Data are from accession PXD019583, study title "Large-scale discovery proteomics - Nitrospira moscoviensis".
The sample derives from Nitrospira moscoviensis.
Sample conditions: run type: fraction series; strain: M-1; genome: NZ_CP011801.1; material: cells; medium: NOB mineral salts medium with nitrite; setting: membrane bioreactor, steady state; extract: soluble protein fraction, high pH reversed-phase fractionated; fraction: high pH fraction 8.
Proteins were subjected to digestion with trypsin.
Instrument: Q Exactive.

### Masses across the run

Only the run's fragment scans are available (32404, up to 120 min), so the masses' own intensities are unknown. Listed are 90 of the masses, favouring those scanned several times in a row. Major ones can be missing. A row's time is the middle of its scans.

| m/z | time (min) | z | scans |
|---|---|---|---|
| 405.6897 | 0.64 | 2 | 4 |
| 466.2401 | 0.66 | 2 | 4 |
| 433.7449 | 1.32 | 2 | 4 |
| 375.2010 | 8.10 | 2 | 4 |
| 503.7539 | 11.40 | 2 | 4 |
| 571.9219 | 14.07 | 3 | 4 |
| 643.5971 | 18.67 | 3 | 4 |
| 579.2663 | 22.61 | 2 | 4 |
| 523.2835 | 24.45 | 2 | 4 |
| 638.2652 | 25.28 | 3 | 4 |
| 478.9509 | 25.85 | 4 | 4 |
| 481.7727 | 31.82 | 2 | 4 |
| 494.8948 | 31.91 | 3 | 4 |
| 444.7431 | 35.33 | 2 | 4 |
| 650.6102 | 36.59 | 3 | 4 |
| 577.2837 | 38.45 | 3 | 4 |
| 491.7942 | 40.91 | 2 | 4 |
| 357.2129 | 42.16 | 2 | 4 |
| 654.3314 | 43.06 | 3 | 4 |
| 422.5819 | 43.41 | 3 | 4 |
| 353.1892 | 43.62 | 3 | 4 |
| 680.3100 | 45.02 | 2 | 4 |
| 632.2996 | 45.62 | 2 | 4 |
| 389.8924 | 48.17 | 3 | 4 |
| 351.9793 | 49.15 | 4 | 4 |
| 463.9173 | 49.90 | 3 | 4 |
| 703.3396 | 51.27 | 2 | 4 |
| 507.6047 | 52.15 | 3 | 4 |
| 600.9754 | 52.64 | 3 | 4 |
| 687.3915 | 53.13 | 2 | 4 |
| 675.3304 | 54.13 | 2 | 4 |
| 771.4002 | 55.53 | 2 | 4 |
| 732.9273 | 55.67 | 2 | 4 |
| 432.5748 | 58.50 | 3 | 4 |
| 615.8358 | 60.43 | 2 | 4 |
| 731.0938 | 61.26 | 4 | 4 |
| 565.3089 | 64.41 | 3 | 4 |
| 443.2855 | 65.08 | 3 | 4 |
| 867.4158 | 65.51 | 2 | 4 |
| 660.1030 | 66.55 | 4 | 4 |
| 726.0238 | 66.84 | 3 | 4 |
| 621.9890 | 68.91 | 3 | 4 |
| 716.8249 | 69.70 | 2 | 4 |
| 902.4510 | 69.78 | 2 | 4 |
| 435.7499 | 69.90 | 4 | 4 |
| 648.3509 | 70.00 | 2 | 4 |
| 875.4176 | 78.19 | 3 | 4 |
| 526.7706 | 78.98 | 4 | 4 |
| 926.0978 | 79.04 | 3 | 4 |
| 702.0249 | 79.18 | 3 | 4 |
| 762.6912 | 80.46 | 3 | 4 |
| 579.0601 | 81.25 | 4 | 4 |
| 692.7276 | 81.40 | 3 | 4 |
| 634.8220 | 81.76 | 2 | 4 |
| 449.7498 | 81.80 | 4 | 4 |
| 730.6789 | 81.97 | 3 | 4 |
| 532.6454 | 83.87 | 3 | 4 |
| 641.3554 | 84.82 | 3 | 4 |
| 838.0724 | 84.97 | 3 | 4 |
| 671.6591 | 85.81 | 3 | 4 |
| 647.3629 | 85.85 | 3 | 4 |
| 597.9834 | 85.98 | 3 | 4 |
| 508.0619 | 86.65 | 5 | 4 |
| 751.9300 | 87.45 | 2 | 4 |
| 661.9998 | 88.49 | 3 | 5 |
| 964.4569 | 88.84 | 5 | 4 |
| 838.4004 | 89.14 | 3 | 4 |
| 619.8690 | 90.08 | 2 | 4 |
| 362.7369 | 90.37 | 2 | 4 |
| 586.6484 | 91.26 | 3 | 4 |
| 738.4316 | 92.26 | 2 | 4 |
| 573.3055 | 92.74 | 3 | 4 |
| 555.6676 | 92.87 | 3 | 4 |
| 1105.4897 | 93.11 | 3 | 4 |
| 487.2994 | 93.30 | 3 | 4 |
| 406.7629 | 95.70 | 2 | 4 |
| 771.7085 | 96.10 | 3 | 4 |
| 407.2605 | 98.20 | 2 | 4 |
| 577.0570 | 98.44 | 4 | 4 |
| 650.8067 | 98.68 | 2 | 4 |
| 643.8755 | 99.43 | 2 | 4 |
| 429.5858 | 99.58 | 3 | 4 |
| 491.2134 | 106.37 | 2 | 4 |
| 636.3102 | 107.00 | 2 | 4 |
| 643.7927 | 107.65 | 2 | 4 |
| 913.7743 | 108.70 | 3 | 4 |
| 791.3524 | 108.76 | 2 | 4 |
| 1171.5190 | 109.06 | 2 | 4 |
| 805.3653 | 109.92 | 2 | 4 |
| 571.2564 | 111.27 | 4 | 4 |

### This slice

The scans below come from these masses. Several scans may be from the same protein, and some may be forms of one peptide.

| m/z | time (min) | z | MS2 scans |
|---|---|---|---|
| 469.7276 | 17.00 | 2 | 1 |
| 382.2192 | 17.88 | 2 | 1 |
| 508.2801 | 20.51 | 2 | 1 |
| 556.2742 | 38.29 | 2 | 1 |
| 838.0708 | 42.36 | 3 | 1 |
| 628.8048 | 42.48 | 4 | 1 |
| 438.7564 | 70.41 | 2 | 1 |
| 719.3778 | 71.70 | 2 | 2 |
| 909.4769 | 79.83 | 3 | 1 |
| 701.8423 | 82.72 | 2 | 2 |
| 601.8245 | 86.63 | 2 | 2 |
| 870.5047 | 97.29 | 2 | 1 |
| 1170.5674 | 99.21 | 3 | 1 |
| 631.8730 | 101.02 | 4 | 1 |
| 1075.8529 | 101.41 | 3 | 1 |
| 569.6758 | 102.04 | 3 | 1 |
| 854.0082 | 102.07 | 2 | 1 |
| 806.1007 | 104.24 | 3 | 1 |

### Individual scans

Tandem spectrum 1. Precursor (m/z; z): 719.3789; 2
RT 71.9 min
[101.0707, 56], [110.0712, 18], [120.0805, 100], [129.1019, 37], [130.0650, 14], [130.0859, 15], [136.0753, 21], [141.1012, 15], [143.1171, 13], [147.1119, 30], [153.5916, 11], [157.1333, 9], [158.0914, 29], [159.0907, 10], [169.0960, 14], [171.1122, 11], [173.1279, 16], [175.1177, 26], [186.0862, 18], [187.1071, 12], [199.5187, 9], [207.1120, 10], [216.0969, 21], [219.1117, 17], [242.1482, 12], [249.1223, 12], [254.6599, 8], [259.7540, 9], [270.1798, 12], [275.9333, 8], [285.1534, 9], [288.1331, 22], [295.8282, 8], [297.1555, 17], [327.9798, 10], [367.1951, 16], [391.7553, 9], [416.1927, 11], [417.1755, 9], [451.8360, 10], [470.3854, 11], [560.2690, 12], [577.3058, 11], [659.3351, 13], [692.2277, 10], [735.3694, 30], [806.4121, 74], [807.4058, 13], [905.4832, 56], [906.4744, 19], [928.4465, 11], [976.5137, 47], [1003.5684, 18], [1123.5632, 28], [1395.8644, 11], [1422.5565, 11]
Possible peptides:
* VSQFAVASALMASR	99%
Protein: 3-oxoacyl-[acyl-carrier-protein] synthase 2 (fabF, A0A0K2G7X6)
Ions assigned:
[101.0707, 56] imm. Q, [110.0712, 18] ?, [120.0805, 100] imm. F, [129.1019, 37] ?, [130.0650, 14] ?, [130.0859, 15] ?, [136.0753, 21] ?, [141.1012, 15] ?, [143.1171, 13] ?, [147.1119, 30] ?, [153.5916, 11] ?, [157.1333, 9] ?, [158.0914, 29] y1-NH3+, [159.0907, 10] ?, [169.0960, 14] b2-H2O+, [171.1122, 11] ?, [173.1279, 16] ?, [175.1177, 26] y1+, [186.0862, 18] ?, [187.1071, 12] b2+, [199.5187, 9] ?, [207.1120, 10] ?, [216.0969, 21] ?, [219.1117, 17] ?, [242.1482, 12] internal AVA, [249.1223, 12] ?, [254.6599, 8] ?, [259.7540, 9] ?, [270.1798, 12] ?, [275.9333, 8] ?, [285.1534, 9] ?, [288.1331, 22] ?, [295.8282, 8] ?, [297.1555, 17] b3-H2O+, [327.9798, 10] ?, [367.1951, 16] ?, [391.7553, 9] ?, [416.1927, 11] ?, [417.1755, 9] ?, [451.8360, 10] ?, [470.3854, 11] ?, [560.2690, 12] ?, [577.3058, 11] y5+, [659.3351, 13] ?, [692.2277, 10] ?, [735.3694, 30] y7+, [806.4121, 74] y8+, [807.4058, 13] ?, [905.4832, 56] y9+, [906.4744, 19] ?, [928.4465, 11] ?, [976.5137, 47] y10+, [1003.5684, 18] ?, [1123.5632, 28] y11+, [1395.8644, 11] ?, [1422.5565, 11] ?

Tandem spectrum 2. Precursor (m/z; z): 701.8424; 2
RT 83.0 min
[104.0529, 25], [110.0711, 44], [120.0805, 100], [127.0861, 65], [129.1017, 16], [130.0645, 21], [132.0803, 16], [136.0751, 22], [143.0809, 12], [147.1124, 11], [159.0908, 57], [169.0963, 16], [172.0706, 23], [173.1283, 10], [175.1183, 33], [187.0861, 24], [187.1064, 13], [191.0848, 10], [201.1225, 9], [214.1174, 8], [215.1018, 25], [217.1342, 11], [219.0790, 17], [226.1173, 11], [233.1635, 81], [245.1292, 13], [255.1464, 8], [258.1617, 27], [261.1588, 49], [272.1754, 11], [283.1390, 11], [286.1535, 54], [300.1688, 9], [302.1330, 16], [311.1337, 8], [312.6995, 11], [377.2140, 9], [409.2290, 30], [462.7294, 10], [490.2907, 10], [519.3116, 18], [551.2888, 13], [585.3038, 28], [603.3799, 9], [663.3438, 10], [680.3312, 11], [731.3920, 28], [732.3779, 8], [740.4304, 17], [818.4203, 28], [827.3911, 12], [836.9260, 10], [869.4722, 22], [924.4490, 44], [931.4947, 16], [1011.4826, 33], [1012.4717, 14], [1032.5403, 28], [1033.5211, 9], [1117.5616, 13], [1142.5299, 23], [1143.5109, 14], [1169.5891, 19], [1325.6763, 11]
Possible peptides:
* FLMSPFETGFAR	99%
Protein: Putative Molecular chaperone (NITMOv2_2007, A0A0K2GC51)
Ions assigned:
[104.0529, 25] imm. M, [110.0711, 44] ?, [120.0805, 100] imm. F, [127.0861, 65] ?, [129.1017, 16] ?, [130.0645, 21] ?, [132.0803, 16] ?, [136.0751, 22] ?, [143.0809, 12] ?, [147.1124, 11] ?, [159.0908, 57] ?, [169.0963, 16] ?, [172.0706, 23] ?, [173.1283, 10] ?, [175.1183, 33] y1+, [187.0861, 24] ?, [187.1064, 13] ?, [191.0848, 10] ?, [201.1225, 9] ?, [214.1174, 8] ?, [215.1018, 25] ?, [217.1342, 11] ?, [219.0790, 17] ?, [226.1173, 11] ?, [233.1635, 81] a2+, [245.1292, 13] ?, [255.1464, 8] ?, [258.1617, 27] ?, [261.1588, 49] b2+, [272.1754, 11] ?, [283.1390, 11] ?, [286.1535, 54] ?, [300.1688, 9] ?, [302.1330, 16] ?, [311.1337, 8] ?, [312.6995, 11] ?, [377.2140, 9] ?, [409.2290, 30] ?, [462.7294, 10] y8++, [490.2907, 10] ?, [519.3116, 18] ?, [551.2888, 13] y5+, [585.3038, 28] ?, [603.3799, 9] ?, [663.3438, 10] ?, [680.3312, 11] y6+, [731.3920, 28] ?, [732.3779, 8] ?, [740.4304, 17] ?, [818.4203, 28] ?, [827.3911, 12] y7+, [836.9260, 10] ?, [869.4722, 22] ?, [924.4490, 44] y8+, [931.4947, 16] ?, [1011.4826, 33] y9+, [1012.4717, 14] ?, [1032.5403, 28] ?, [1033.5211, 9] ?, [1117.5616, 13] ?, [1142.5299, 23] y10+, [1143.5109, 14] ?, [1169.5891, 19] ?, [1325.6763, 11] ?

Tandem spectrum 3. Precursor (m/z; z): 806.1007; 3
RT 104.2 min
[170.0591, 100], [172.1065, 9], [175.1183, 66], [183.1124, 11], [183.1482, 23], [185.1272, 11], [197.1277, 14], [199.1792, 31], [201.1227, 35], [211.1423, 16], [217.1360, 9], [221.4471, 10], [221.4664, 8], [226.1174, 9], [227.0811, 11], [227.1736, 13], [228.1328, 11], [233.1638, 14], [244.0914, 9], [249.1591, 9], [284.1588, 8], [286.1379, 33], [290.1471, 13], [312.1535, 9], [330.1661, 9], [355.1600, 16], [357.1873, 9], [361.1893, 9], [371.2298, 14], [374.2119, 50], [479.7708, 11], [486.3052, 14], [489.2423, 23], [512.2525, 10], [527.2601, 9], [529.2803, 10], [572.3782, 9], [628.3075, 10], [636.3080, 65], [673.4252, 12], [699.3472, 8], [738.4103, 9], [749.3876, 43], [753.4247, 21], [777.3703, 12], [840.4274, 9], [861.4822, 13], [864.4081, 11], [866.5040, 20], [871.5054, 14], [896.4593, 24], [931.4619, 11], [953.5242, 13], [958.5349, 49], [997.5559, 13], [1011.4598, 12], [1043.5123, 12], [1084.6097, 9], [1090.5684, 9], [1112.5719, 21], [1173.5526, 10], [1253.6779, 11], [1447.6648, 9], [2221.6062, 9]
Possible peptides:
* KPWDLLIMDITMPGMTGLAALK as its M+1 isotope	90%
Protein: Response regulator, LuxR family (NITMOv2_3972, A0A0K2GHE4)
Ions assigned:
[170.0591, 100] ?, [172.1065, 9] ?, [175.1183, 66] ?, [183.1124, 11] ?, [183.1482, 23] ?, [185.1272, 11] ?, [197.1277, 14] ?, [199.1792, 31] ?, [201.1227, 35] ?, [211.1423, 16] ?, [217.1360, 9] ?, [221.4471, 10] ?, [221.4664, 8] ?, [226.1174, 9] ?, [227.0811, 11] ?, [227.1736, 13] ?, [228.1328, 11] ?, [233.1638, 14] ?, [244.0914, 9] ?, [249.1591, 9] ?, [284.1588, 8] ?, [286.1379, 33] ?, [290.1471, 13] ?, [312.1535, 9] ?, [330.1661, 9] ?, [355.1600, 16] ?, [357.1873, 9] ?, [361.1893, 9] ?, [371.2298, 14] ?, [374.2119, 50] ?, [479.7708, 11] y10++, [486.3052, 14] ?, [489.2423, 23] ?, [512.2525, 10] ?, [527.2601, 9] b4+, [529.2803, 10] ?, [572.3782, 9] y6+, [628.3075, 10] ?, [636.3080, 65] ?, [673.4252, 12] y7+, [699.3472, 8] ?, [738.4103, 9] ?, [749.3876, 43] ?, [753.4247, 21] b6+, [777.3703, 12] ?, [840.4274, 9] ?, [861.4822, 13] y9+, [864.4081, 11] ?, [866.5040, 20] b7+, [871.5054, 14] ?, [896.4593, 24] ?, [931.4619, 11] ?, [953.5242, 13] ?, [958.5349, 49] y10+, [997.5559, 13] b8+, [1011.4598, 12] ?, [1043.5123, 12] ?, [1084.6097, 9] ?, [1090.5684, 9] ?, [1112.5719, 21] b9+, [1173.5526, 10] ?, [1253.6779, 11] ?, [1447.6648, 9] ?, [2221.6062, 9] ?

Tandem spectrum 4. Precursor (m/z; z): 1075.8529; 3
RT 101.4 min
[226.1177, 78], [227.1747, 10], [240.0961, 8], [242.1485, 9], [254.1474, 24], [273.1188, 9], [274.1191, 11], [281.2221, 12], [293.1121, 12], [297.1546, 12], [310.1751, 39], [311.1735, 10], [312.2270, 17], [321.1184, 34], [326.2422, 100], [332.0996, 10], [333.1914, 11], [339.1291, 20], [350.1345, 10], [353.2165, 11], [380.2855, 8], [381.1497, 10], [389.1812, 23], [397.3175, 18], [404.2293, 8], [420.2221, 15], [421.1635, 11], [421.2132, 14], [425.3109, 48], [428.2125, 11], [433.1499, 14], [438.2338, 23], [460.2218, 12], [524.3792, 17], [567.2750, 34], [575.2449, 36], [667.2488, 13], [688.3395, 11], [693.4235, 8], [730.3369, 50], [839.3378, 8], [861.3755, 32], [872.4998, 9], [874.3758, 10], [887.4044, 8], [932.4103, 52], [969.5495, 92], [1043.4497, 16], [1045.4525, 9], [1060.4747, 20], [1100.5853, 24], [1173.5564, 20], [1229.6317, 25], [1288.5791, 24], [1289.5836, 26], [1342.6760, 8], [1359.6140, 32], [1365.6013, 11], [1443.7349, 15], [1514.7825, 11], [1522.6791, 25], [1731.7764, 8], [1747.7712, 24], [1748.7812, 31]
Possible peptides:
* VLLVVNTASFC(+57.02)GNTPQYADLQAMYEQYK as its M+2 isotope	95%
Protein: Glutathione peroxidase (gpo, A0A0K2GAD2)
Ions assigned:
[226.1177, 78] internal PQ, [227.1747, 10] internal LL, [240.0961, 8] ?, [242.1485, 9] internal LQ, [254.1474, 24] ?, [273.1188, 9] internal GNT, [274.1191, 11] ?, [281.2221, 12] ?, [293.1121, 12] internal YE, [297.1546, 12] ?, [310.1751, 39] y2+, [311.1735, 10] ?, [312.2270, 17] internal LVV, [321.1184, 34] ?, [326.2422, 100] b3+, [332.0996, 10] internal C(+57.02)GN, [333.1914, 11] ?, [339.1291, 20] ?, [350.1345, 10] internal YAD, [353.2165, 11] ?, [380.2855, 8] ?, [381.1497, 10] ?, [389.1812, 23] internal PQY, [397.3175, 18] a4+, [404.2293, 8] ?, [420.2221, 15] y3-H2O+, [421.1635, 11] ?, [421.2132, 14] ?, [425.3109, 48] b4+, [428.2125, 11] internal ADLQ, [433.1499, 14] internal C(+57.02)GNT, [438.2338, 23] y3+, [460.2218, 12] ?, [524.3792, 17] b5+, [567.2750, 34] y4+, [575.2449, 36] internal PQYAD, [667.2488, 13] ?, [688.3395, 11] ?, [693.4235, 8] ?, [730.3369, 50] y5+, [839.3378, 8] ?, [861.3755, 32] y6+, [872.4998, 9] ?, [874.3758, 10] ?, [887.4044, 8] ?, [932.4103, 52] y7+, [969.5495, 92] ?, [1043.4497, 16] y8-NH3+, [1045.4525, 9] ?, [1060.4747, 20] y8+, [1100.5853, 24] ?, [1173.5564, 20] y9+, [1229.6317, 25] ?, [1288.5791, 24] y10+, [1289.5836, 26] y10+ isotope, [1342.6760, 8] ?, [1359.6140, 32] y11+, [1365.6013, 11] ?, [1443.7349, 15] ?, [1514.7825, 11] ?, [1522.6791, 25] y12+, [1731.7764, 8] ?, [1747.7712, 24] y14+, [1748.7812, 31] y14+ isotope

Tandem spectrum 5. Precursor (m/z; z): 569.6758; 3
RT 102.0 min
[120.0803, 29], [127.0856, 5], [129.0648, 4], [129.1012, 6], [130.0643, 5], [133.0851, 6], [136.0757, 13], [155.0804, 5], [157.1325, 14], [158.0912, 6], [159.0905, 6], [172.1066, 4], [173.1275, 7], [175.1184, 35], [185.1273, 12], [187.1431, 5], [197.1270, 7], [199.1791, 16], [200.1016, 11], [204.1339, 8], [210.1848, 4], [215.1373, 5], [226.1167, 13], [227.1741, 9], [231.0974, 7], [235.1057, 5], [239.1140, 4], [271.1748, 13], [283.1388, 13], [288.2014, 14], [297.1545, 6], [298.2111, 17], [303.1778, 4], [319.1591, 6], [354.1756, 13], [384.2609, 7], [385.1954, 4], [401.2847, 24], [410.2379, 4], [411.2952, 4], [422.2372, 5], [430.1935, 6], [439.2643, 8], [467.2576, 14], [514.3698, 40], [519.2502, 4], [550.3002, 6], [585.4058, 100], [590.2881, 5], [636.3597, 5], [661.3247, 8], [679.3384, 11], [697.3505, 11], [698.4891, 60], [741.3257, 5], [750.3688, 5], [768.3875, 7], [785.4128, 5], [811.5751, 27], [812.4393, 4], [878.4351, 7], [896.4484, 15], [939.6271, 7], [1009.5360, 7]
Possible peptides:
* GPQALTEAQLLAILLR	99%
Protein: MPN domain-containing protein (NITMOv2_2056, A0A0K2GC03)
Ions assigned:
[120.0803, 29] ?, [127.0856, 5] a2+, [129.0648, 4] ?, [129.1012, 6] ?, [130.0643, 5] ?, [133.0851, 6] ?, [136.0757, 13] ?, [155.0804, 5] b2+, [157.1325, 14] internal AL-CO, [158.0912, 6] y1-NH3+, [159.0905, 6] ?, [172.1066, 4] internal QA-CO, [173.1275, 7] ?, [175.1184, 35] y1+, [185.1273, 12] internal AL, [187.1431, 5] internal LT-CO, [197.1270, 7] internal LT-H2O, [199.1791, 16] internal LL-CO, [200.1016, 11] internal QA, [204.1339, 8] ?, [210.1848, 4] ?, [215.1373, 5] internal LT, [226.1167, 13] internal PQ, [227.1741, 9] internal LL, [231.0974, 7] internal TE, [235.1057, 5] ?, [239.1140, 4] ?, [271.1748, 13] y2-NH3+, [283.1388, 13] b3+, [288.2014, 14] y2+, [297.1545, 6] internal PQA, [298.2111, 17] internal LLA, [303.1778, 4] ?, [319.1591, 6] ?, [354.1756, 13] b4+, [384.2609, 7] y3-NH3+, [385.1954, 4] ?, [401.2847, 24] y3+, [410.2379, 4] internal PQAL, [411.2952, 4] internal LLAI, [422.2372, 5] ?, [430.1935, 6] internal TEAQ, [439.2643, 8] a5+, [467.2576, 14] b5+, [514.3698, 40] y4+, [519.2502, 4] ?, [550.3002, 6] b6-H2O+, [585.4058, 100] y5+, [590.2881, 5] ?, [636.3597, 5] ?, [661.3247, 8] ?, [679.3384, 11] b7-H2O+, [697.3505, 11] b7+, [698.4891, 60] y6+, [741.3257, 5] ?, [750.3688, 5] b8-H2O+, [768.3875, 7] b8+, [785.4128, 5] ?, [811.5751, 27] y7+, [812.4393, 4] ?, [878.4351, 7] b9-H2O+, [896.4484, 15] b9+, [939.6271, 7] y8+, [1009.5360, 7] b10+

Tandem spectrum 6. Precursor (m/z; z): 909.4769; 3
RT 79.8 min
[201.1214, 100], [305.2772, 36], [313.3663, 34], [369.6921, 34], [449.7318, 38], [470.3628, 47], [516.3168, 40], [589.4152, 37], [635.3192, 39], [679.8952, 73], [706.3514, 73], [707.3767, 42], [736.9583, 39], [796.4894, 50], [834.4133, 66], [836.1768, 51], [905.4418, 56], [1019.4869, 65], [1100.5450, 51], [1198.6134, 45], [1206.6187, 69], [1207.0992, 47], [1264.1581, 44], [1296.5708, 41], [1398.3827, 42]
Possible peptides:
* SILNVLRPHLSQAYNNAQAVTEMR as its M+1 isotope	60%
* SILNVLRPHLSQAYN(+0.98)NAQAVTEMR	25%
* something unlisted	15%
A deamidated peptide is hard to tell from a heavier isotope of the unmodified one.
Protein: HTH luxR-type domain-containing protein (NITMOv2_1813, A0A0K2GBB2)
Ions assigned, taking the likeliest candidate:
[201.1214, 100] b2+, [305.2772, 36] ?, [313.3663, 34] ?, [369.6921, 34] ?, [449.7318, 38] ?, [470.3628, 47] ?, [516.3168, 40] ?, [589.4152, 37] ?, [635.3192, 39] y5+, [679.8952, 73] b12++, [706.3514, 73] y6+, [707.3767, 42] ?, [736.9583, 39] ?, [796.4894, 50] b7+, [834.4133, 66] y7+, [836.1768, 51] ?, [905.4418, 56] y8+, [1019.4869, 65] y9+, [1100.5450, 51] ?, [1198.6134, 45] ?, [1206.6187, 69] y21++, [1207.0992, 47] ?, [1264.1581, 44] ?, [1296.5708, 41] y11+, [1398.3827, 42] ?

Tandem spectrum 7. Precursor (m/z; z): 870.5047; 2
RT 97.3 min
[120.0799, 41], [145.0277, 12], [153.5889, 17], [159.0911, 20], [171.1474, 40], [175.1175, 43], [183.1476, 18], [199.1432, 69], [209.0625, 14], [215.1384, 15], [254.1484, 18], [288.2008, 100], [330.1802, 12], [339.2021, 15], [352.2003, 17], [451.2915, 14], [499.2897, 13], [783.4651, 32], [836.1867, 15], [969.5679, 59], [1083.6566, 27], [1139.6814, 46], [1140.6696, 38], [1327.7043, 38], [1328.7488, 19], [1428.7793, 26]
Possible peptides:
* VVITGMGIVSPLGLDLR	90%
Protein: 3-oxoacyl-[acyl-carrier-protein] synthase 2 (fabF, A0A0K2G7X6)
Ions assigned:
[120.0799, 41] ?, [145.0277, 12] ?, [153.5889, 17] ?, [159.0911, 20] ?, [171.1474, 40] a2+, [175.1175, 43] y1+, [183.1476, 18] ?, [199.1432, 69] b2+, [209.0625, 14] ?, [215.1384, 15] internal IT, [254.1484, 18] ?, [288.2008, 100] y2+, [330.1802, 12] ?, [339.2021, 15] ?, [352.2003, 17] ?, [451.2915, 14] ?, [499.2897, 13] y4-NH3+, [783.4651, 32] y7+, [836.1867, 15] ?, [969.5679, 59] y9+, [1083.6566, 27] ?, [1139.6814, 46] y11+, [1140.6696, 38] ?, [1327.7043, 38] ?, [1328.7488, 19] ?, [1428.7793, 26] y14+

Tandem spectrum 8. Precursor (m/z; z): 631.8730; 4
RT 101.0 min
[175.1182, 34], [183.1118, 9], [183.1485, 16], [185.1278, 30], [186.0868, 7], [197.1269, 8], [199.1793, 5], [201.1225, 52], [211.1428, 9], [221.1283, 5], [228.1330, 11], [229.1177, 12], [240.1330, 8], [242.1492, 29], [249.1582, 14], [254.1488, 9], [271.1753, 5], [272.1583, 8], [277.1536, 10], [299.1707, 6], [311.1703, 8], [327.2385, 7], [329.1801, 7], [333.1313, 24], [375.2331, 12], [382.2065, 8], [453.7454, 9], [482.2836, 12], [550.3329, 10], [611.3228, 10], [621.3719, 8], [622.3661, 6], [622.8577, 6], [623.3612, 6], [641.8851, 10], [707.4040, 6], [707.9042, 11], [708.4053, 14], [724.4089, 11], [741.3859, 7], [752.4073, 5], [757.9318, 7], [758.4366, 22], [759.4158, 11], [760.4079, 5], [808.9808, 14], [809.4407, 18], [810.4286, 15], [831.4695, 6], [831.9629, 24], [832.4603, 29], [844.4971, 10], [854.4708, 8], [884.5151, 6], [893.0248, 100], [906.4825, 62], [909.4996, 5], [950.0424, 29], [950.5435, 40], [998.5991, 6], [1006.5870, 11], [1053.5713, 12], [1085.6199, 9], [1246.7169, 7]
Possible peptides:
* AIGISALNPATLRPLLAQLEAHVR	99%
Protein: GTPase HflX (hflX, A0A0K2GCC3)
Ions assigned:
[175.1182, 34] y1+, [183.1118, 9] internal IS-H2O, [183.1485, 16] internal PL-CO, [185.1278, 30] b2+, [186.0868, 7] ?, [197.1269, 8] ?, [199.1793, 5] ?, [201.1225, 52] internal IS, [211.1428, 9] internal PL, [221.1283, 5] ?, [228.1330, 11] internal LN, [229.1177, 12] ?, [240.1330, 8] ?, [242.1492, 29] b3+, [249.1582, 14] ?, [254.1488, 9] internal ISA-H2O, [271.1753, 5] ?, [272.1583, 8] internal ISA, [277.1536, 10] ?, [299.1707, 6] internal ALN, [311.1703, 8] ?, [327.2385, 7] ?, [329.1801, 7] internal GISA, [333.1313, 24] ?, [375.2331, 12] ?, [382.2065, 8] ?, [453.7454, 9] y8-NH3++, [482.2836, 12] y4+, [550.3329, 10] ?, [611.3228, 10] y5+, [621.3719, 8] ?, [622.3661, 6] ?, [622.8577, 6] ?, [623.3612, 6] ?, [641.8851, 10] ?, [707.4040, 6] ?, [707.9042, 11] ?, [708.4053, 14] ?, [724.4089, 11] y6+, [741.3859, 7] ?, [752.4073, 5] ?, [757.9318, 7] ?, [758.4366, 22] ?, [759.4158, 11] ?, [760.4079, 5] ?, [808.9808, 14] y14++, [809.4407, 18] ?, [810.4286, 15] ?, [831.4695, 6] ?, [831.9629, 24] ?, [832.4603, 29] ?, [844.4971, 10] y15++, [854.4708, 8] ?, [884.5151, 6] y16-NH3++, [893.0248, 100] y16++, [906.4825, 62] y8-NH3+, [909.4996, 5] ?, [950.0424, 29] y17++, [950.5435, 40] y17++ isotope, [998.5991, 6] ?, [1006.5870, 11] y18++, [1053.5713, 12] ?, [1085.6199, 9] y20++, [1246.7169, 7] y11+

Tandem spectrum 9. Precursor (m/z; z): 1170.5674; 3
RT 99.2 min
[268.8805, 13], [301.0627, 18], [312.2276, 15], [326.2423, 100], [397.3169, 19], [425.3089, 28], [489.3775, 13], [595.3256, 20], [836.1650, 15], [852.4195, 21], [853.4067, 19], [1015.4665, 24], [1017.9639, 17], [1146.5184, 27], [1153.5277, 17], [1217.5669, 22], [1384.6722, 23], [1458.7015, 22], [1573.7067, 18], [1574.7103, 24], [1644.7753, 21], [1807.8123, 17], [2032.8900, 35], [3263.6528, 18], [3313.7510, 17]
Possible peptides:
* VLLVVNTASFC(+57.02)GNTPQYADLQAMYEQYKER as its M+1 isotope	80%
* VLLVVNTASFC(+57.02)GN(+0.98)TPQYADLQAMYEQYKER	5%
* something unlisted	15%
A deamidated peptide is hard to tell from a heavier isotope of the unmodified one.
Protein: Glutathione peroxidase (gpo, A0A0K2GAD2)
Ions assigned, taking the likeliest candidate:
[268.8805, 13] ?, [301.0627, 18] ?, [312.2276, 15] internal LVV, [326.2423, 100] b3+, [397.3169, 19] a4+, [425.3089, 28] b4+, [489.3775, 13] ?, [595.3256, 20] y4+, [836.1650, 15] ?, [852.4195, 21] y6+, [853.4067, 19] ?, [1015.4665, 24] y7+, [1017.9639, 17] ?, [1146.5184, 27] y8+, [1153.5277, 17] ?, [1217.5669, 22] y9+, [1384.6722, 23] ?, [1458.7015, 22] y11+, [1573.7067, 18] y12+, [1574.7103, 24] y12+ isotope, [1644.7753, 21] y13+, [1807.8123, 17] y14+, [2032.8900, 35] ?, [3263.6528, 18] ?, [3313.7510, 17] ?

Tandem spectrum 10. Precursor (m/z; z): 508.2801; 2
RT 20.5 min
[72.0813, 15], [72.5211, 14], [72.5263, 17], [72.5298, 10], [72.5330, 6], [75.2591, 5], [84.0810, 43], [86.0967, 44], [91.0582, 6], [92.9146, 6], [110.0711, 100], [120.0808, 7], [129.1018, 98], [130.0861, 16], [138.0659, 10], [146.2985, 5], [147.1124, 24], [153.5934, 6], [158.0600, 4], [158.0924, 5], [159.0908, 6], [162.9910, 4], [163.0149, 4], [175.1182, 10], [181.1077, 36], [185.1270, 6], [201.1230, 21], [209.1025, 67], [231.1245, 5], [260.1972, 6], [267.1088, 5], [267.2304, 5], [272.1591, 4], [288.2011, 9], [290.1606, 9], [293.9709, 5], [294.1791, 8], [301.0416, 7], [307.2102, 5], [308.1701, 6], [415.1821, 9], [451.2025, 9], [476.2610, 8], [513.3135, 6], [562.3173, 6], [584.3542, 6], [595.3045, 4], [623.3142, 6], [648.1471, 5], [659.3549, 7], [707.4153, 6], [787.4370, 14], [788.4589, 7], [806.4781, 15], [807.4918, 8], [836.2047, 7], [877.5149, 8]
Possible peptides:
* DLKHEVFK	98%
Protein: MPN domain-containing protein (NITMOv2_2056, A0A0K2GC03)
Ions assigned:
[72.0813, 15] imm. V, [72.5211, 14] ?, [72.5263, 17] ?, [72.5298, 10] ?, [72.5330, 6] ?, [75.2591, 5] ?, [84.0810, 43] imm. K-NH3, [86.0967, 44] imm. L/I, [91.0582, 6] ?, [92.9146, 6] ?, [110.0711, 100] imm. H, [120.0808, 7] imm. F, [129.1018, 98] y1-H2O+, [130.0861, 16] y1-NH3+, [138.0659, 10] ?, [146.2985, 5] ?, [147.1124, 24] y1+, [153.5934, 6] ?, [158.0600, 4] ?, [158.0924, 5] ?, [159.0908, 6] ?, [162.9910, 4] ?, [163.0149, 4] ?, [175.1182, 10] ?, [181.1077, 36] ?, [185.1270, 6] ?, [201.1230, 21] a2+, [209.1025, 67] ?, [231.1245, 5] ?, [260.1972, 6] ?, [267.1088, 5] ?, [267.2304, 5] ?, [272.1591, 4] ?, [288.2011, 9] ?, [290.1606, 9] ?, [293.9709, 5] ?, [294.1791, 8] y2+, [301.0416, 7] ?, [307.2102, 5] ?, [308.1701, 6] ?, [415.1821, 9] ?, [451.2025, 9] ?, [476.2610, 8] b4-H2O+, [513.3135, 6] ?, [562.3173, 6] ?, [584.3542, 6] ?, [595.3045, 4] ?, [623.3142, 6] b5+, [648.1471, 5] ?, [659.3549, 7] y5+, [707.4153, 6] ?, [787.4370, 14] y6+, [788.4589, 7] ?, [806.4781, 15] ?, [807.4918, 8] ?, [836.2047, 7] ?, [877.5149, 8] ?

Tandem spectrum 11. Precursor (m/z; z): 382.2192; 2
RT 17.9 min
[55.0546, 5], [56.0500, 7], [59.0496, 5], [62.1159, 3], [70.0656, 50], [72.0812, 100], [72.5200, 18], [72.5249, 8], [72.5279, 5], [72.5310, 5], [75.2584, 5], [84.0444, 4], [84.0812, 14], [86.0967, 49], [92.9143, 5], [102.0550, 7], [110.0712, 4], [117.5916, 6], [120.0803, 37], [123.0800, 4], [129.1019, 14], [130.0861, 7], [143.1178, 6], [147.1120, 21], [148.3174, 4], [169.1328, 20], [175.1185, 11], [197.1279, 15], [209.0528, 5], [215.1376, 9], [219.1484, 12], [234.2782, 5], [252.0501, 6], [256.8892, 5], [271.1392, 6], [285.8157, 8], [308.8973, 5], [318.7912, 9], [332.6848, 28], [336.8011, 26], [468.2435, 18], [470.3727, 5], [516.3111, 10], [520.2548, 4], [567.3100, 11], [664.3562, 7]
Possible peptides:
* VPVSSFK	99%
Protein: 3-oxoacyl-[acyl-carrier-protein] synthase 2 (fabF, A0A0K2G7X6)
Ions assigned:
[55.0546, 5] ?, [56.0500, 7] ?, [59.0496, 5] ?, [62.1159, 3] ?, [70.0656, 50] imm. P, [72.0812, 100] imm. V, [72.5200, 18] ?, [72.5249, 8] ?, [72.5279, 5] ?, [72.5310, 5] ?, [75.2584, 5] ?, [84.0444, 4] ?, [84.0812, 14] imm. K-NH3, [86.0967, 49] ?, [92.9143, 5] ?, [102.0550, 7] ?, [110.0712, 4] ?, [117.5916, 6] ?, [120.0803, 37] imm. F, [123.0800, 4] ?, [129.1019, 14] y1-H2O+, [130.0861, 7] y1-NH3+, [143.1178, 6] ?, [147.1120, 21] y1+, [148.3174, 4] ?, [169.1328, 20] a2+, [175.1185, 11] ?, [197.1279, 15] b2+, [209.0528, 5] ?, [215.1376, 9] ?, [219.1484, 12] ?, [234.2782, 5] ?, [252.0501, 6] ?, [256.8892, 5] ?, [271.1392, 6] ?, [285.8157, 8] ?, [308.8973, 5] ?, [318.7912, 9] ?, [332.6848, 28] y6++, [336.8011, 26] ?, [468.2435, 18] y4+, [470.3727, 5] ?, [516.3111, 10] ?, [520.2548, 4] ?, [567.3100, 11] y5+, [664.3562, 7] y6+

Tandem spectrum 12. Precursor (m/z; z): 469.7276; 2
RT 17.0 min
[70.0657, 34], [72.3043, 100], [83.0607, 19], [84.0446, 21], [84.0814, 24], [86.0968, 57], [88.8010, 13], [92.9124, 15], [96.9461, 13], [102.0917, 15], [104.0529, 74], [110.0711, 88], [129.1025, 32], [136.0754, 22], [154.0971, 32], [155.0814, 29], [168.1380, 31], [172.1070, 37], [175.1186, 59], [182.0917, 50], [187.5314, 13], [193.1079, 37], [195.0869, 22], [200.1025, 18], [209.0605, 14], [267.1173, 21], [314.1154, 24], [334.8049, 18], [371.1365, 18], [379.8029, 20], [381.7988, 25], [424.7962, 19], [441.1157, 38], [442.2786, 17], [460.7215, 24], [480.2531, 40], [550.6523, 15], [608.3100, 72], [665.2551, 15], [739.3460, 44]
Possible peptides:
* QAMGAAAYR	99%
Protein: 3-oxoacyl-[acyl-carrier-protein] synthase 2 (fabF, A0A0K2G7X6)
Ions assigned:
[70.0657, 34] ?, [72.3043, 100] ?, [83.0607, 19] ?, [84.0446, 21] imm. Q-NH3, [84.0814, 24] ?, [86.0968, 57] ?, [88.8010, 13] ?, [92.9124, 15] ?, [96.9461, 13] ?, [102.0917, 15] ?, [104.0529, 74] imm. M, [110.0711, 88] ?, [129.1025, 32] ?, [136.0754, 22] imm. Y, [154.0971, 32] ?, [155.0814, 29] ?, [168.1380, 31] ?, [172.1070, 37] a2+, [175.1186, 59] y1+, [182.0917, 50] b2-H2O+, [187.5314, 13] ?, [193.1079, 37] ?, [195.0869, 22] ?, [200.1025, 18] b2+, [209.0605, 14] ?, [267.1173, 21] ?, [314.1154, 24] b3-NH3+, [334.8049, 18] ?, [371.1365, 18] b4-NH3+, [379.8029, 20] ?, [381.7988, 25] ?, [424.7962, 19] ?, [441.1157, 38] ?, [442.2786, 17] ?, [460.7215, 24] precursor-H2O++, [480.2531, 40] y4+, [550.6523, 15] ?, [608.3100, 72] y6+, [665.2551, 15] ?, [739.3460, 44] y7+

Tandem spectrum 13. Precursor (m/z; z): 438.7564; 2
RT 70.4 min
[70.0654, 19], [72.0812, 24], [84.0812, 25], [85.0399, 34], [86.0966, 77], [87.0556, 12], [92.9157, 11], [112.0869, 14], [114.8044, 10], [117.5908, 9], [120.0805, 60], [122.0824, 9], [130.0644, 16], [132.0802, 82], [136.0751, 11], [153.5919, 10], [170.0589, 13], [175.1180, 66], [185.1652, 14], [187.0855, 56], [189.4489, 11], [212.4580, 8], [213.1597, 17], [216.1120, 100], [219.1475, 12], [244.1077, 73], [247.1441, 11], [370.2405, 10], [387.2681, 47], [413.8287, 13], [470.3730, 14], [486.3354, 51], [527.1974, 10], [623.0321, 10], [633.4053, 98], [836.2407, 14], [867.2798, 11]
Possible peptides:
* GWFVLVR	99%
Protein: Cytochrome P460 domain-containing protein (NITMOv2_0103, A0A0K2GJD0)
Ions assigned:
[70.0654, 19] ?, [72.0812, 24] imm. V, [84.0812, 25] ?, [85.0399, 34] ?, [86.0966, 77] imm. L/I, [87.0556, 12] ?, [92.9157, 11] ?, [112.0869, 14] imm. R-NH3, [114.8044, 10] ?, [117.5908, 9] ?, [120.0805, 60] imm. F, [122.0824, 9] ?, [130.0644, 16] ?, [132.0802, 82] ?, [136.0751, 11] ?, [153.5919, 10] ?, [170.0589, 13] ?, [175.1180, 66] y1+, [185.1652, 14] internal VL-CO, [187.0855, 56] ?, [189.4489, 11] ?, [212.4580, 8] ?, [213.1597, 17] internal VL, [216.1120, 100] a2+, [219.1475, 12] internal FV-CO, [244.1077, 73] b2+, [247.1441, 11] internal FV, [370.2405, 10] y3-NH3+, [387.2681, 47] y3+, [413.8287, 13] ?, [470.3730, 14] ?, [486.3354, 51] y4+, [527.1974, 10] ?, [623.0321, 10] ?, [633.4053, 98] y5+, [836.2407, 14] ?, [867.2798, 11] ?

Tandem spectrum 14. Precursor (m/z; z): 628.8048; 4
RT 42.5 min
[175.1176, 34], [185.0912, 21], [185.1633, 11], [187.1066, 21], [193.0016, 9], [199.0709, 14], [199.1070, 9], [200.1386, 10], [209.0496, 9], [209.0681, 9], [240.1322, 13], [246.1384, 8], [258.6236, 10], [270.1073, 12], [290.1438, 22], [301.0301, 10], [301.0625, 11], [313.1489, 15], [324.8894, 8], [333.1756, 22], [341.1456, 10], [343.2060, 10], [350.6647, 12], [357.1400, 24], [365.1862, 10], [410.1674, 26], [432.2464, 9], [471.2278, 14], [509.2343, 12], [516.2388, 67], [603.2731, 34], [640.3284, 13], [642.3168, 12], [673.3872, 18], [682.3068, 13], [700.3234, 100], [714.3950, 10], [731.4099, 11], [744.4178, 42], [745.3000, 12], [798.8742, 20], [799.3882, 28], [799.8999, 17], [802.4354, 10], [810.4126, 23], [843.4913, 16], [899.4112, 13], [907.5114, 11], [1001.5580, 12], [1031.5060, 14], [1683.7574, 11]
Possible peptides:
* ESAASVIVLHNHPSGDPTPSPEDR	60%
* something unlisted	40%
Protein: MPN domain-containing protein (NITMOv2_2056, A0A0K2GC03), if the peptide is right
Ions assigned:
[175.1176, 34] y1+, [185.0912, 21] internal PS, [185.1633, 11] ?, [187.1066, 21] internal SV, [193.0016, 9] ?, [199.0709, 14] b2-H2O+, [199.1070, 9] internal PT, [200.1386, 10] ?, [209.0496, 9] ?, [209.0681, 9] ?, [240.1322, 13] ?, [246.1384, 8] ?, [258.6236, 10] y4++, [270.1073, 12] b3-H2O+, [290.1438, 22] y2+, [301.0301, 10] ?, [301.0625, 11] ?, [313.1489, 15] ?, [324.8894, 8] ?, [333.1756, 22] ?, [341.1456, 10] b4-H2O+, [343.2060, 10] ?, [350.6647, 12] y6++, [357.1400, 24] internal PSGD, [365.1862, 10] ?, [410.1674, 26] ?, [432.2464, 9] ?, [471.2278, 14] ?, [509.2343, 12] ?, [516.2388, 67] y4+, [603.2731, 34] y5+, [640.3284, 13] b7-H2O+, [642.3168, 12] ?, [673.3872, 18] ?, [682.3068, 13] y6-H2O+, [700.3234, 100] y6+, [714.3950, 10] ?, [731.4099, 11] ?, [744.4178, 42] ?, [745.3000, 12] ?, [798.8742, 20] ?, [799.3882, 28] b16-NH3++, [799.8999, 17] ?, [802.4354, 10] ?, [810.4126, 23] ?, [843.4913, 16] ?, [899.4112, 13] ?, [907.5114, 11] ?, [1001.5580, 12] ?, [1031.5060, 14] ?, [1683.7574, 11] ?

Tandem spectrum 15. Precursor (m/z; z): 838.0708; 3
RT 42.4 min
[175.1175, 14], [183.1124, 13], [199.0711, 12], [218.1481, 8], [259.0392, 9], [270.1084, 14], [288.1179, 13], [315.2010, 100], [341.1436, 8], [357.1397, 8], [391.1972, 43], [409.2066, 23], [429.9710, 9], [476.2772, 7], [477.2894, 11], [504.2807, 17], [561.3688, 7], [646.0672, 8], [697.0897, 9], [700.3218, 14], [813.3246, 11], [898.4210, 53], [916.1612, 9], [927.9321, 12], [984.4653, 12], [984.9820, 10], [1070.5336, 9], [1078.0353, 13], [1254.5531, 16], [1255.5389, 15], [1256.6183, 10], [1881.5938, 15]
Possible peptides:
* ESAASVIVLHNHPSGDPTPSPEDR	90%
Protein: MPN domain-containing protein (NITMOv2_2056, A0A0K2GC03)
Ions assigned:
[175.1175, 14] y1+, [183.1124, 13] ?, [199.0711, 12] b2-H2O+, [218.1481, 8] ?, [259.0392, 9] ?, [270.1084, 14] b3-H2O+, [288.1179, 13] b3+, [315.2010, 100] ?, [341.1436, 8] b4-H2O+, [357.1397, 8] internal PSGD, [391.1972, 43] ?, [409.2066, 23] ?, [429.9710, 9] ?, [476.2772, 7] ?, [477.2894, 11] ?, [504.2807, 17] b10++, [561.3688, 7] ?, [646.0672, 8] ?, [697.0897, 9] ?, [700.3218, 14] y6+, [813.3246, 11] ?, [898.4210, 53] y8+, [916.1612, 9] ?, [927.9321, 12] y17++, [984.4653, 12] y18++, [984.9820, 10] ?, [1070.5336, 9] ?, [1078.0353, 13] ?, [1254.5531, 16] y12+, [1255.5389, 15] ?, [1256.6183, 10] ?, [1881.5938, 15] ?

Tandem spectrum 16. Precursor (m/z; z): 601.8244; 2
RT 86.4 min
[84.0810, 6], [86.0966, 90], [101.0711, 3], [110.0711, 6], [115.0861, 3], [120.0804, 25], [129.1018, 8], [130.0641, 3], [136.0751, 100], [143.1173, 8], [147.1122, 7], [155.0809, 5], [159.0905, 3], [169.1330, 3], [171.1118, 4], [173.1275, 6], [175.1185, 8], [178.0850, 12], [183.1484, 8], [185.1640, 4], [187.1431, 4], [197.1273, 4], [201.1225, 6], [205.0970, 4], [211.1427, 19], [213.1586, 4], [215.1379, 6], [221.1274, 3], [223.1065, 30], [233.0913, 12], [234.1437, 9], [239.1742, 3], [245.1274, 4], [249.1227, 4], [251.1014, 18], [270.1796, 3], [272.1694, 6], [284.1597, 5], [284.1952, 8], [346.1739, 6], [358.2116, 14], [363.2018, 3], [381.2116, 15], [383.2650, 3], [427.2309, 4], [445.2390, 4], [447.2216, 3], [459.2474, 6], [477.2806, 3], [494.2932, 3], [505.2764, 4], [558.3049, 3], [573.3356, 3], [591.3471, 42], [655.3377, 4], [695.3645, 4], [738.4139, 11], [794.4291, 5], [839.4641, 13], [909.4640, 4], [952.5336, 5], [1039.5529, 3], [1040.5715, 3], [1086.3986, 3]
Possible peptides:
* YSLTFPLFSK	99%
Protein: Glutathione peroxidase (gpo, A0A0K2GAD2)
Ions assigned:
[84.0810, 6] imm. K-NH3, [86.0966, 90] imm. L/I, [101.0711, 3] ?, [110.0711, 6] ?, [115.0861, 3] ?, [120.0804, 25] imm. F, [129.1018, 8] y1-H2O+, [130.0641, 3] ?, [136.0751, 100] imm. Y, [143.1173, 8] ?, [147.1122, 7] y1+, [155.0809, 5] ?, [159.0905, 3] ?, [169.1330, 3] ?, [171.1118, 4] ?, [173.1275, 6] internal SL-CO, [175.1185, 8] ?, [178.0850, 12] ?, [183.1484, 8] internal PL-CO, [185.1640, 4] ?, [187.1431, 4] internal LT-CO, [197.1273, 4] internal LT-H2O, [201.1225, 6] internal SL, [205.0970, 4] ?, [211.1427, 19] internal PL, [213.1586, 4] ?, [215.1379, 6] internal LT, [221.1274, 3] internal TF-CO, [223.1065, 30] a2+, [233.0913, 12] b2-H2O+, [234.1437, 9] y2+, [239.1742, 3] ?, [245.1274, 4] internal FP, [249.1227, 4] internal TF, [251.1014, 18] b2+, [270.1796, 3] ?, [272.1694, 6] ?, [284.1597, 5] ?, [284.1952, 8] ?, [346.1739, 6] b3-H2O+, [358.2116, 14] internal FPL, [363.2018, 3] y3-H2O+, [381.2116, 15] y3+, [383.2650, 3] ?, [427.2309, 4] ?, [445.2390, 4] internal PLFS, [447.2216, 3] b4-H2O+, [459.2474, 6] ?, [477.2806, 3] ?, [494.2932, 3] y4+, [505.2764, 4] internal FPLF, [558.3049, 3] ?, [573.3356, 3] y5-H2O+, [591.3471, 42] y5+, [655.3377, 4] ?, [695.3645, 4] ?, [738.4139, 11] y6+, [794.4291, 5] ?, [839.4641, 13] y7+, [909.4640, 4] ?, [952.5336, 5] ?, [1039.5529, 3] ?, [1040.5715, 3] ?, [1086.3986, 3] ?

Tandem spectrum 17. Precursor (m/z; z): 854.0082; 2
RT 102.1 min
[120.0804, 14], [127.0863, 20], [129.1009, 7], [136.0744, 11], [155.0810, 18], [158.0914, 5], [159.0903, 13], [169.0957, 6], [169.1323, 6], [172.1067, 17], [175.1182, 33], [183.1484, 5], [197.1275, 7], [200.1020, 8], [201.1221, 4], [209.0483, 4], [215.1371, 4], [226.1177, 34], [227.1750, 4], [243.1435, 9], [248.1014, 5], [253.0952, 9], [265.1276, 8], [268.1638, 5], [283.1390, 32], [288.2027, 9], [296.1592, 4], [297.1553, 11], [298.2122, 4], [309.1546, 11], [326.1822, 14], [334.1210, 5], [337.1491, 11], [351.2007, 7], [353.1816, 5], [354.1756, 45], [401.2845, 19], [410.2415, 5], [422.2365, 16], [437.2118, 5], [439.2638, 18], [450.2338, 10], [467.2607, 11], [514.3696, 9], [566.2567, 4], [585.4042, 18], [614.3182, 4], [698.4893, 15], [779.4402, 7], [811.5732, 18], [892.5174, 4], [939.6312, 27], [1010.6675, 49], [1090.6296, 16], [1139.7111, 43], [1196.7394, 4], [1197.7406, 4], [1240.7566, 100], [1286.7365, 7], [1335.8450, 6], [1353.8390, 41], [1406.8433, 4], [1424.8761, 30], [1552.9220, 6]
The same neutral mass as scan 5, in a different charge state and at about the same time. Recurring here: that scan's y1+, y2+, y3+, y4+, y5+, y6+, y7+ and y8+.
Possible peptides:
* GPQALTEAQLLAILLR	99%
Protein: MPN domain-containing protein (NITMOv2_2056, A0A0K2GC03)
Ions assigned:
[120.0804, 14] ?, [127.0863, 20] a2+, [129.1009, 7] ?, [136.0744, 11] ?, [155.0810, 18] b2+, [158.0914, 5] y1-NH3+, [159.0903, 13] ?, [169.0957, 6] ?, [169.1323, 6] ?, [172.1067, 17] internal QA-CO, [175.1182, 33] y1+, [183.1484, 5] ?, [197.1275, 7] internal LT-H2O, [200.1020, 8] internal QA, [201.1221, 4] ?, [209.0483, 4] ?, [215.1371, 4] internal LT, [226.1177, 34] internal PQ, [227.1750, 4] internal LL, [243.1435, 9] ?, [248.1014, 5] ?, [253.0952, 9] ?, [265.1276, 8] b3-H2O+, [268.1638, 5] ?, [283.1390, 32] b3+, [288.2027, 9] y2+, [296.1592, 4] ?, [297.1553, 11] internal PQA, [298.2122, 4] internal LLA, [309.1546, 11] ?, [326.1822, 14] a4+, [334.1210, 5] ?, [337.1491, 11] b4-NH3+, [351.2007, 7] ?, [353.1816, 5] ?, [354.1756, 45] b4+, [401.2845, 19] y3+, [410.2415, 5] internal PQAL, [422.2365, 16] ?, [437.2118, 5] ?, [439.2638, 18] a5+, [450.2338, 10] b5-NH3+, [467.2607, 11] b5+, [514.3696, 9] y4+, [566.2567, 4] ?, [585.4042, 18] y5+, [614.3182, 4] ?, [698.4893, 15] y6+, [779.4402, 7] ?, [811.5732, 18] y7+, [892.5174, 4] ?, [939.6312, 27] y8+, [1010.6675, 49] y9+, [1090.6296, 16] ?, [1139.7111, 43] y10+, [1196.7394, 4] ?, [1197.7406, 4] ?, [1240.7566, 100] y11+, [1286.7365, 7] ?, [1335.8450, 6] ?, [1353.8390, 41] y12+, [1406.8433, 4] ?, [1424.8761, 30] y13+, [1552.9220, 6] y14+

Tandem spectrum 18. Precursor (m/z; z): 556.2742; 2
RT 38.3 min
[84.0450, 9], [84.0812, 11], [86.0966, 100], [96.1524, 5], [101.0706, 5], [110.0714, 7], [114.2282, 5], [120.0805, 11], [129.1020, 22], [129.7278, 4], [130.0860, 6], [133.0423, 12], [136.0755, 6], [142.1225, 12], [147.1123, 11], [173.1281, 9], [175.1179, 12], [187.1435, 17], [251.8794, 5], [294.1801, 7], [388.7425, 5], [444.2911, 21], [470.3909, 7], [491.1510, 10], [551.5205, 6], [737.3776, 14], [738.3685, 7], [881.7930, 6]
Possible peptides:
* ITC(+57.02)SQDLFK	90%
Protein: MPN domain-containing protein (NITMOv2_2056, A0A0K2GC03)
Ions assigned:
[84.0450, 9] imm. Q-NH3, [84.0812, 11] imm. K-NH3, [86.0966, 100] imm. L/I, [96.1524, 5] ?, [101.0706, 5] imm. Q, [110.0714, 7] ?, [114.2282, 5] ?, [120.0805, 11] imm. F, [129.1020, 22] y1-H2O+, [129.7278, 4] ?, [130.0860, 6] y1-NH3+, [133.0423, 12] imm. C(cam), [136.0755, 6] ?, [142.1225, 12] ?, [147.1123, 11] y1+, [173.1281, 9] ?, [175.1179, 12] ?, [187.1435, 17] a2+, [251.8794, 5] ?, [294.1801, 7] y2+, [388.7425, 5] ?, [444.2911, 21] ?, [470.3909, 7] ?, [491.1510, 10] ?, [551.5205, 6] ?, [737.3776, 14] y6+, [738.3685, 7] ?, [881.7930, 6] ?

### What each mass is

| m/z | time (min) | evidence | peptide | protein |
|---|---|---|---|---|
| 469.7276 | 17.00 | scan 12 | QAMGAAAYR | fabF |
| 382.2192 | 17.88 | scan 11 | VPVSSFK | fabF |
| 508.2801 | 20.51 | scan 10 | DLKHEVFK | MPN domain-containing protein (A0A0K2GC03) |
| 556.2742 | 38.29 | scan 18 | ITC(+57.02)SQDLFK | MPN domain-containing protein (A0A0K2GC03) |
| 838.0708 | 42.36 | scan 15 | ESAASVIVLHNHPSGDPTPSPEDR | MPN domain-containing protein (A0A0K2GC03) |
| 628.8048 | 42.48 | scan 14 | ESAASVIVLHNHPSGDPTPSPEDR (uncertain) | MPN domain-containing protein (A0A0K2GC03), if the peptide is right |
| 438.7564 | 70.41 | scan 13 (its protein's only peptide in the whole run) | GWFVLVR | Cytochrome P460 domain-containing protein (A0A0K2GJD0) (rests on one peptide) |
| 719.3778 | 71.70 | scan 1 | VSQFAVASALMASR | fabF |
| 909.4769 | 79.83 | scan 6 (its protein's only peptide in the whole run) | SILNVLRPHLSQAYNNAQAVTEMR as its M+1 isotope (uncertain) | HTH luxR-type domain-containing protein (A0A0K2GBB2) (rests on one peptide) |
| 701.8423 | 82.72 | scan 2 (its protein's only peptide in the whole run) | FLMSPFETGFAR | Putative Molecular chaperone (A0A0K2GC51) (rests on one peptide) |
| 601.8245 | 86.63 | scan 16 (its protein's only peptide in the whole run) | YSLTFPLFSK | gpo (rests on one peptide) |
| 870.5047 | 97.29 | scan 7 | VVITGMGIVSPLGLDLR | fabF |
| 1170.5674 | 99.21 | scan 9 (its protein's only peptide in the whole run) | VLLVVNTASFC(+57.02)GNTPQYADLQAMYEQYKER as its M+1 isotope (uncertain) | gpo (rests on one peptide) |
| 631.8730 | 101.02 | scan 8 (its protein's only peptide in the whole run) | AIGISALNPATLRPLLAQLEAHVR | hflX (rests on one peptide) |
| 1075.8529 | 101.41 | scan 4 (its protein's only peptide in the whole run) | VLLVVNTASFC(+57.02)GNTPQYADLQAMYEQYK as its M+2 isotope | gpo (rests on one peptide) |
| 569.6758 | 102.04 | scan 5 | GPQALTEAQLLAILLR | MPN domain-containing protein (A0A0K2GC03) |
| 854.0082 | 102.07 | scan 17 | GPQALTEAQLLAILLR | MPN domain-containing protein (A0A0K2GC03) |
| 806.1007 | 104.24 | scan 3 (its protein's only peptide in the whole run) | KPWDLLIMDITMPGMTGLAALK as its M+1 isotope | Response regulator, LuxR family (A0A0K2GHE4) (rests on one peptide) |

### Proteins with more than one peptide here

- Scans 1, 7, 11 and 12: 4 peptides of 3-oxoacyl-[acyl-carrier-protein] synthase 2 (fabF, A0A0K2G7X6). These scans cover residues 7-23, 75-88 and 323-338 of its 496 residues.
- Scans 4, 9 and 16: 3 peptides of Glutathione peroxidase (gpo, A0A0K2GAD2). These scans cover residues 61-90 and 121-130 of its 196 residues.
- Scans 5, 10, 15, 17 and 18: 4 peptides of MPN domain-containing protein (NITMOv2_2056, A0A0K2GC03). These scans cover residues 27-42, 110-118, 126-133 and 171-194 of its 237 residues. Scan 14 may belong here too.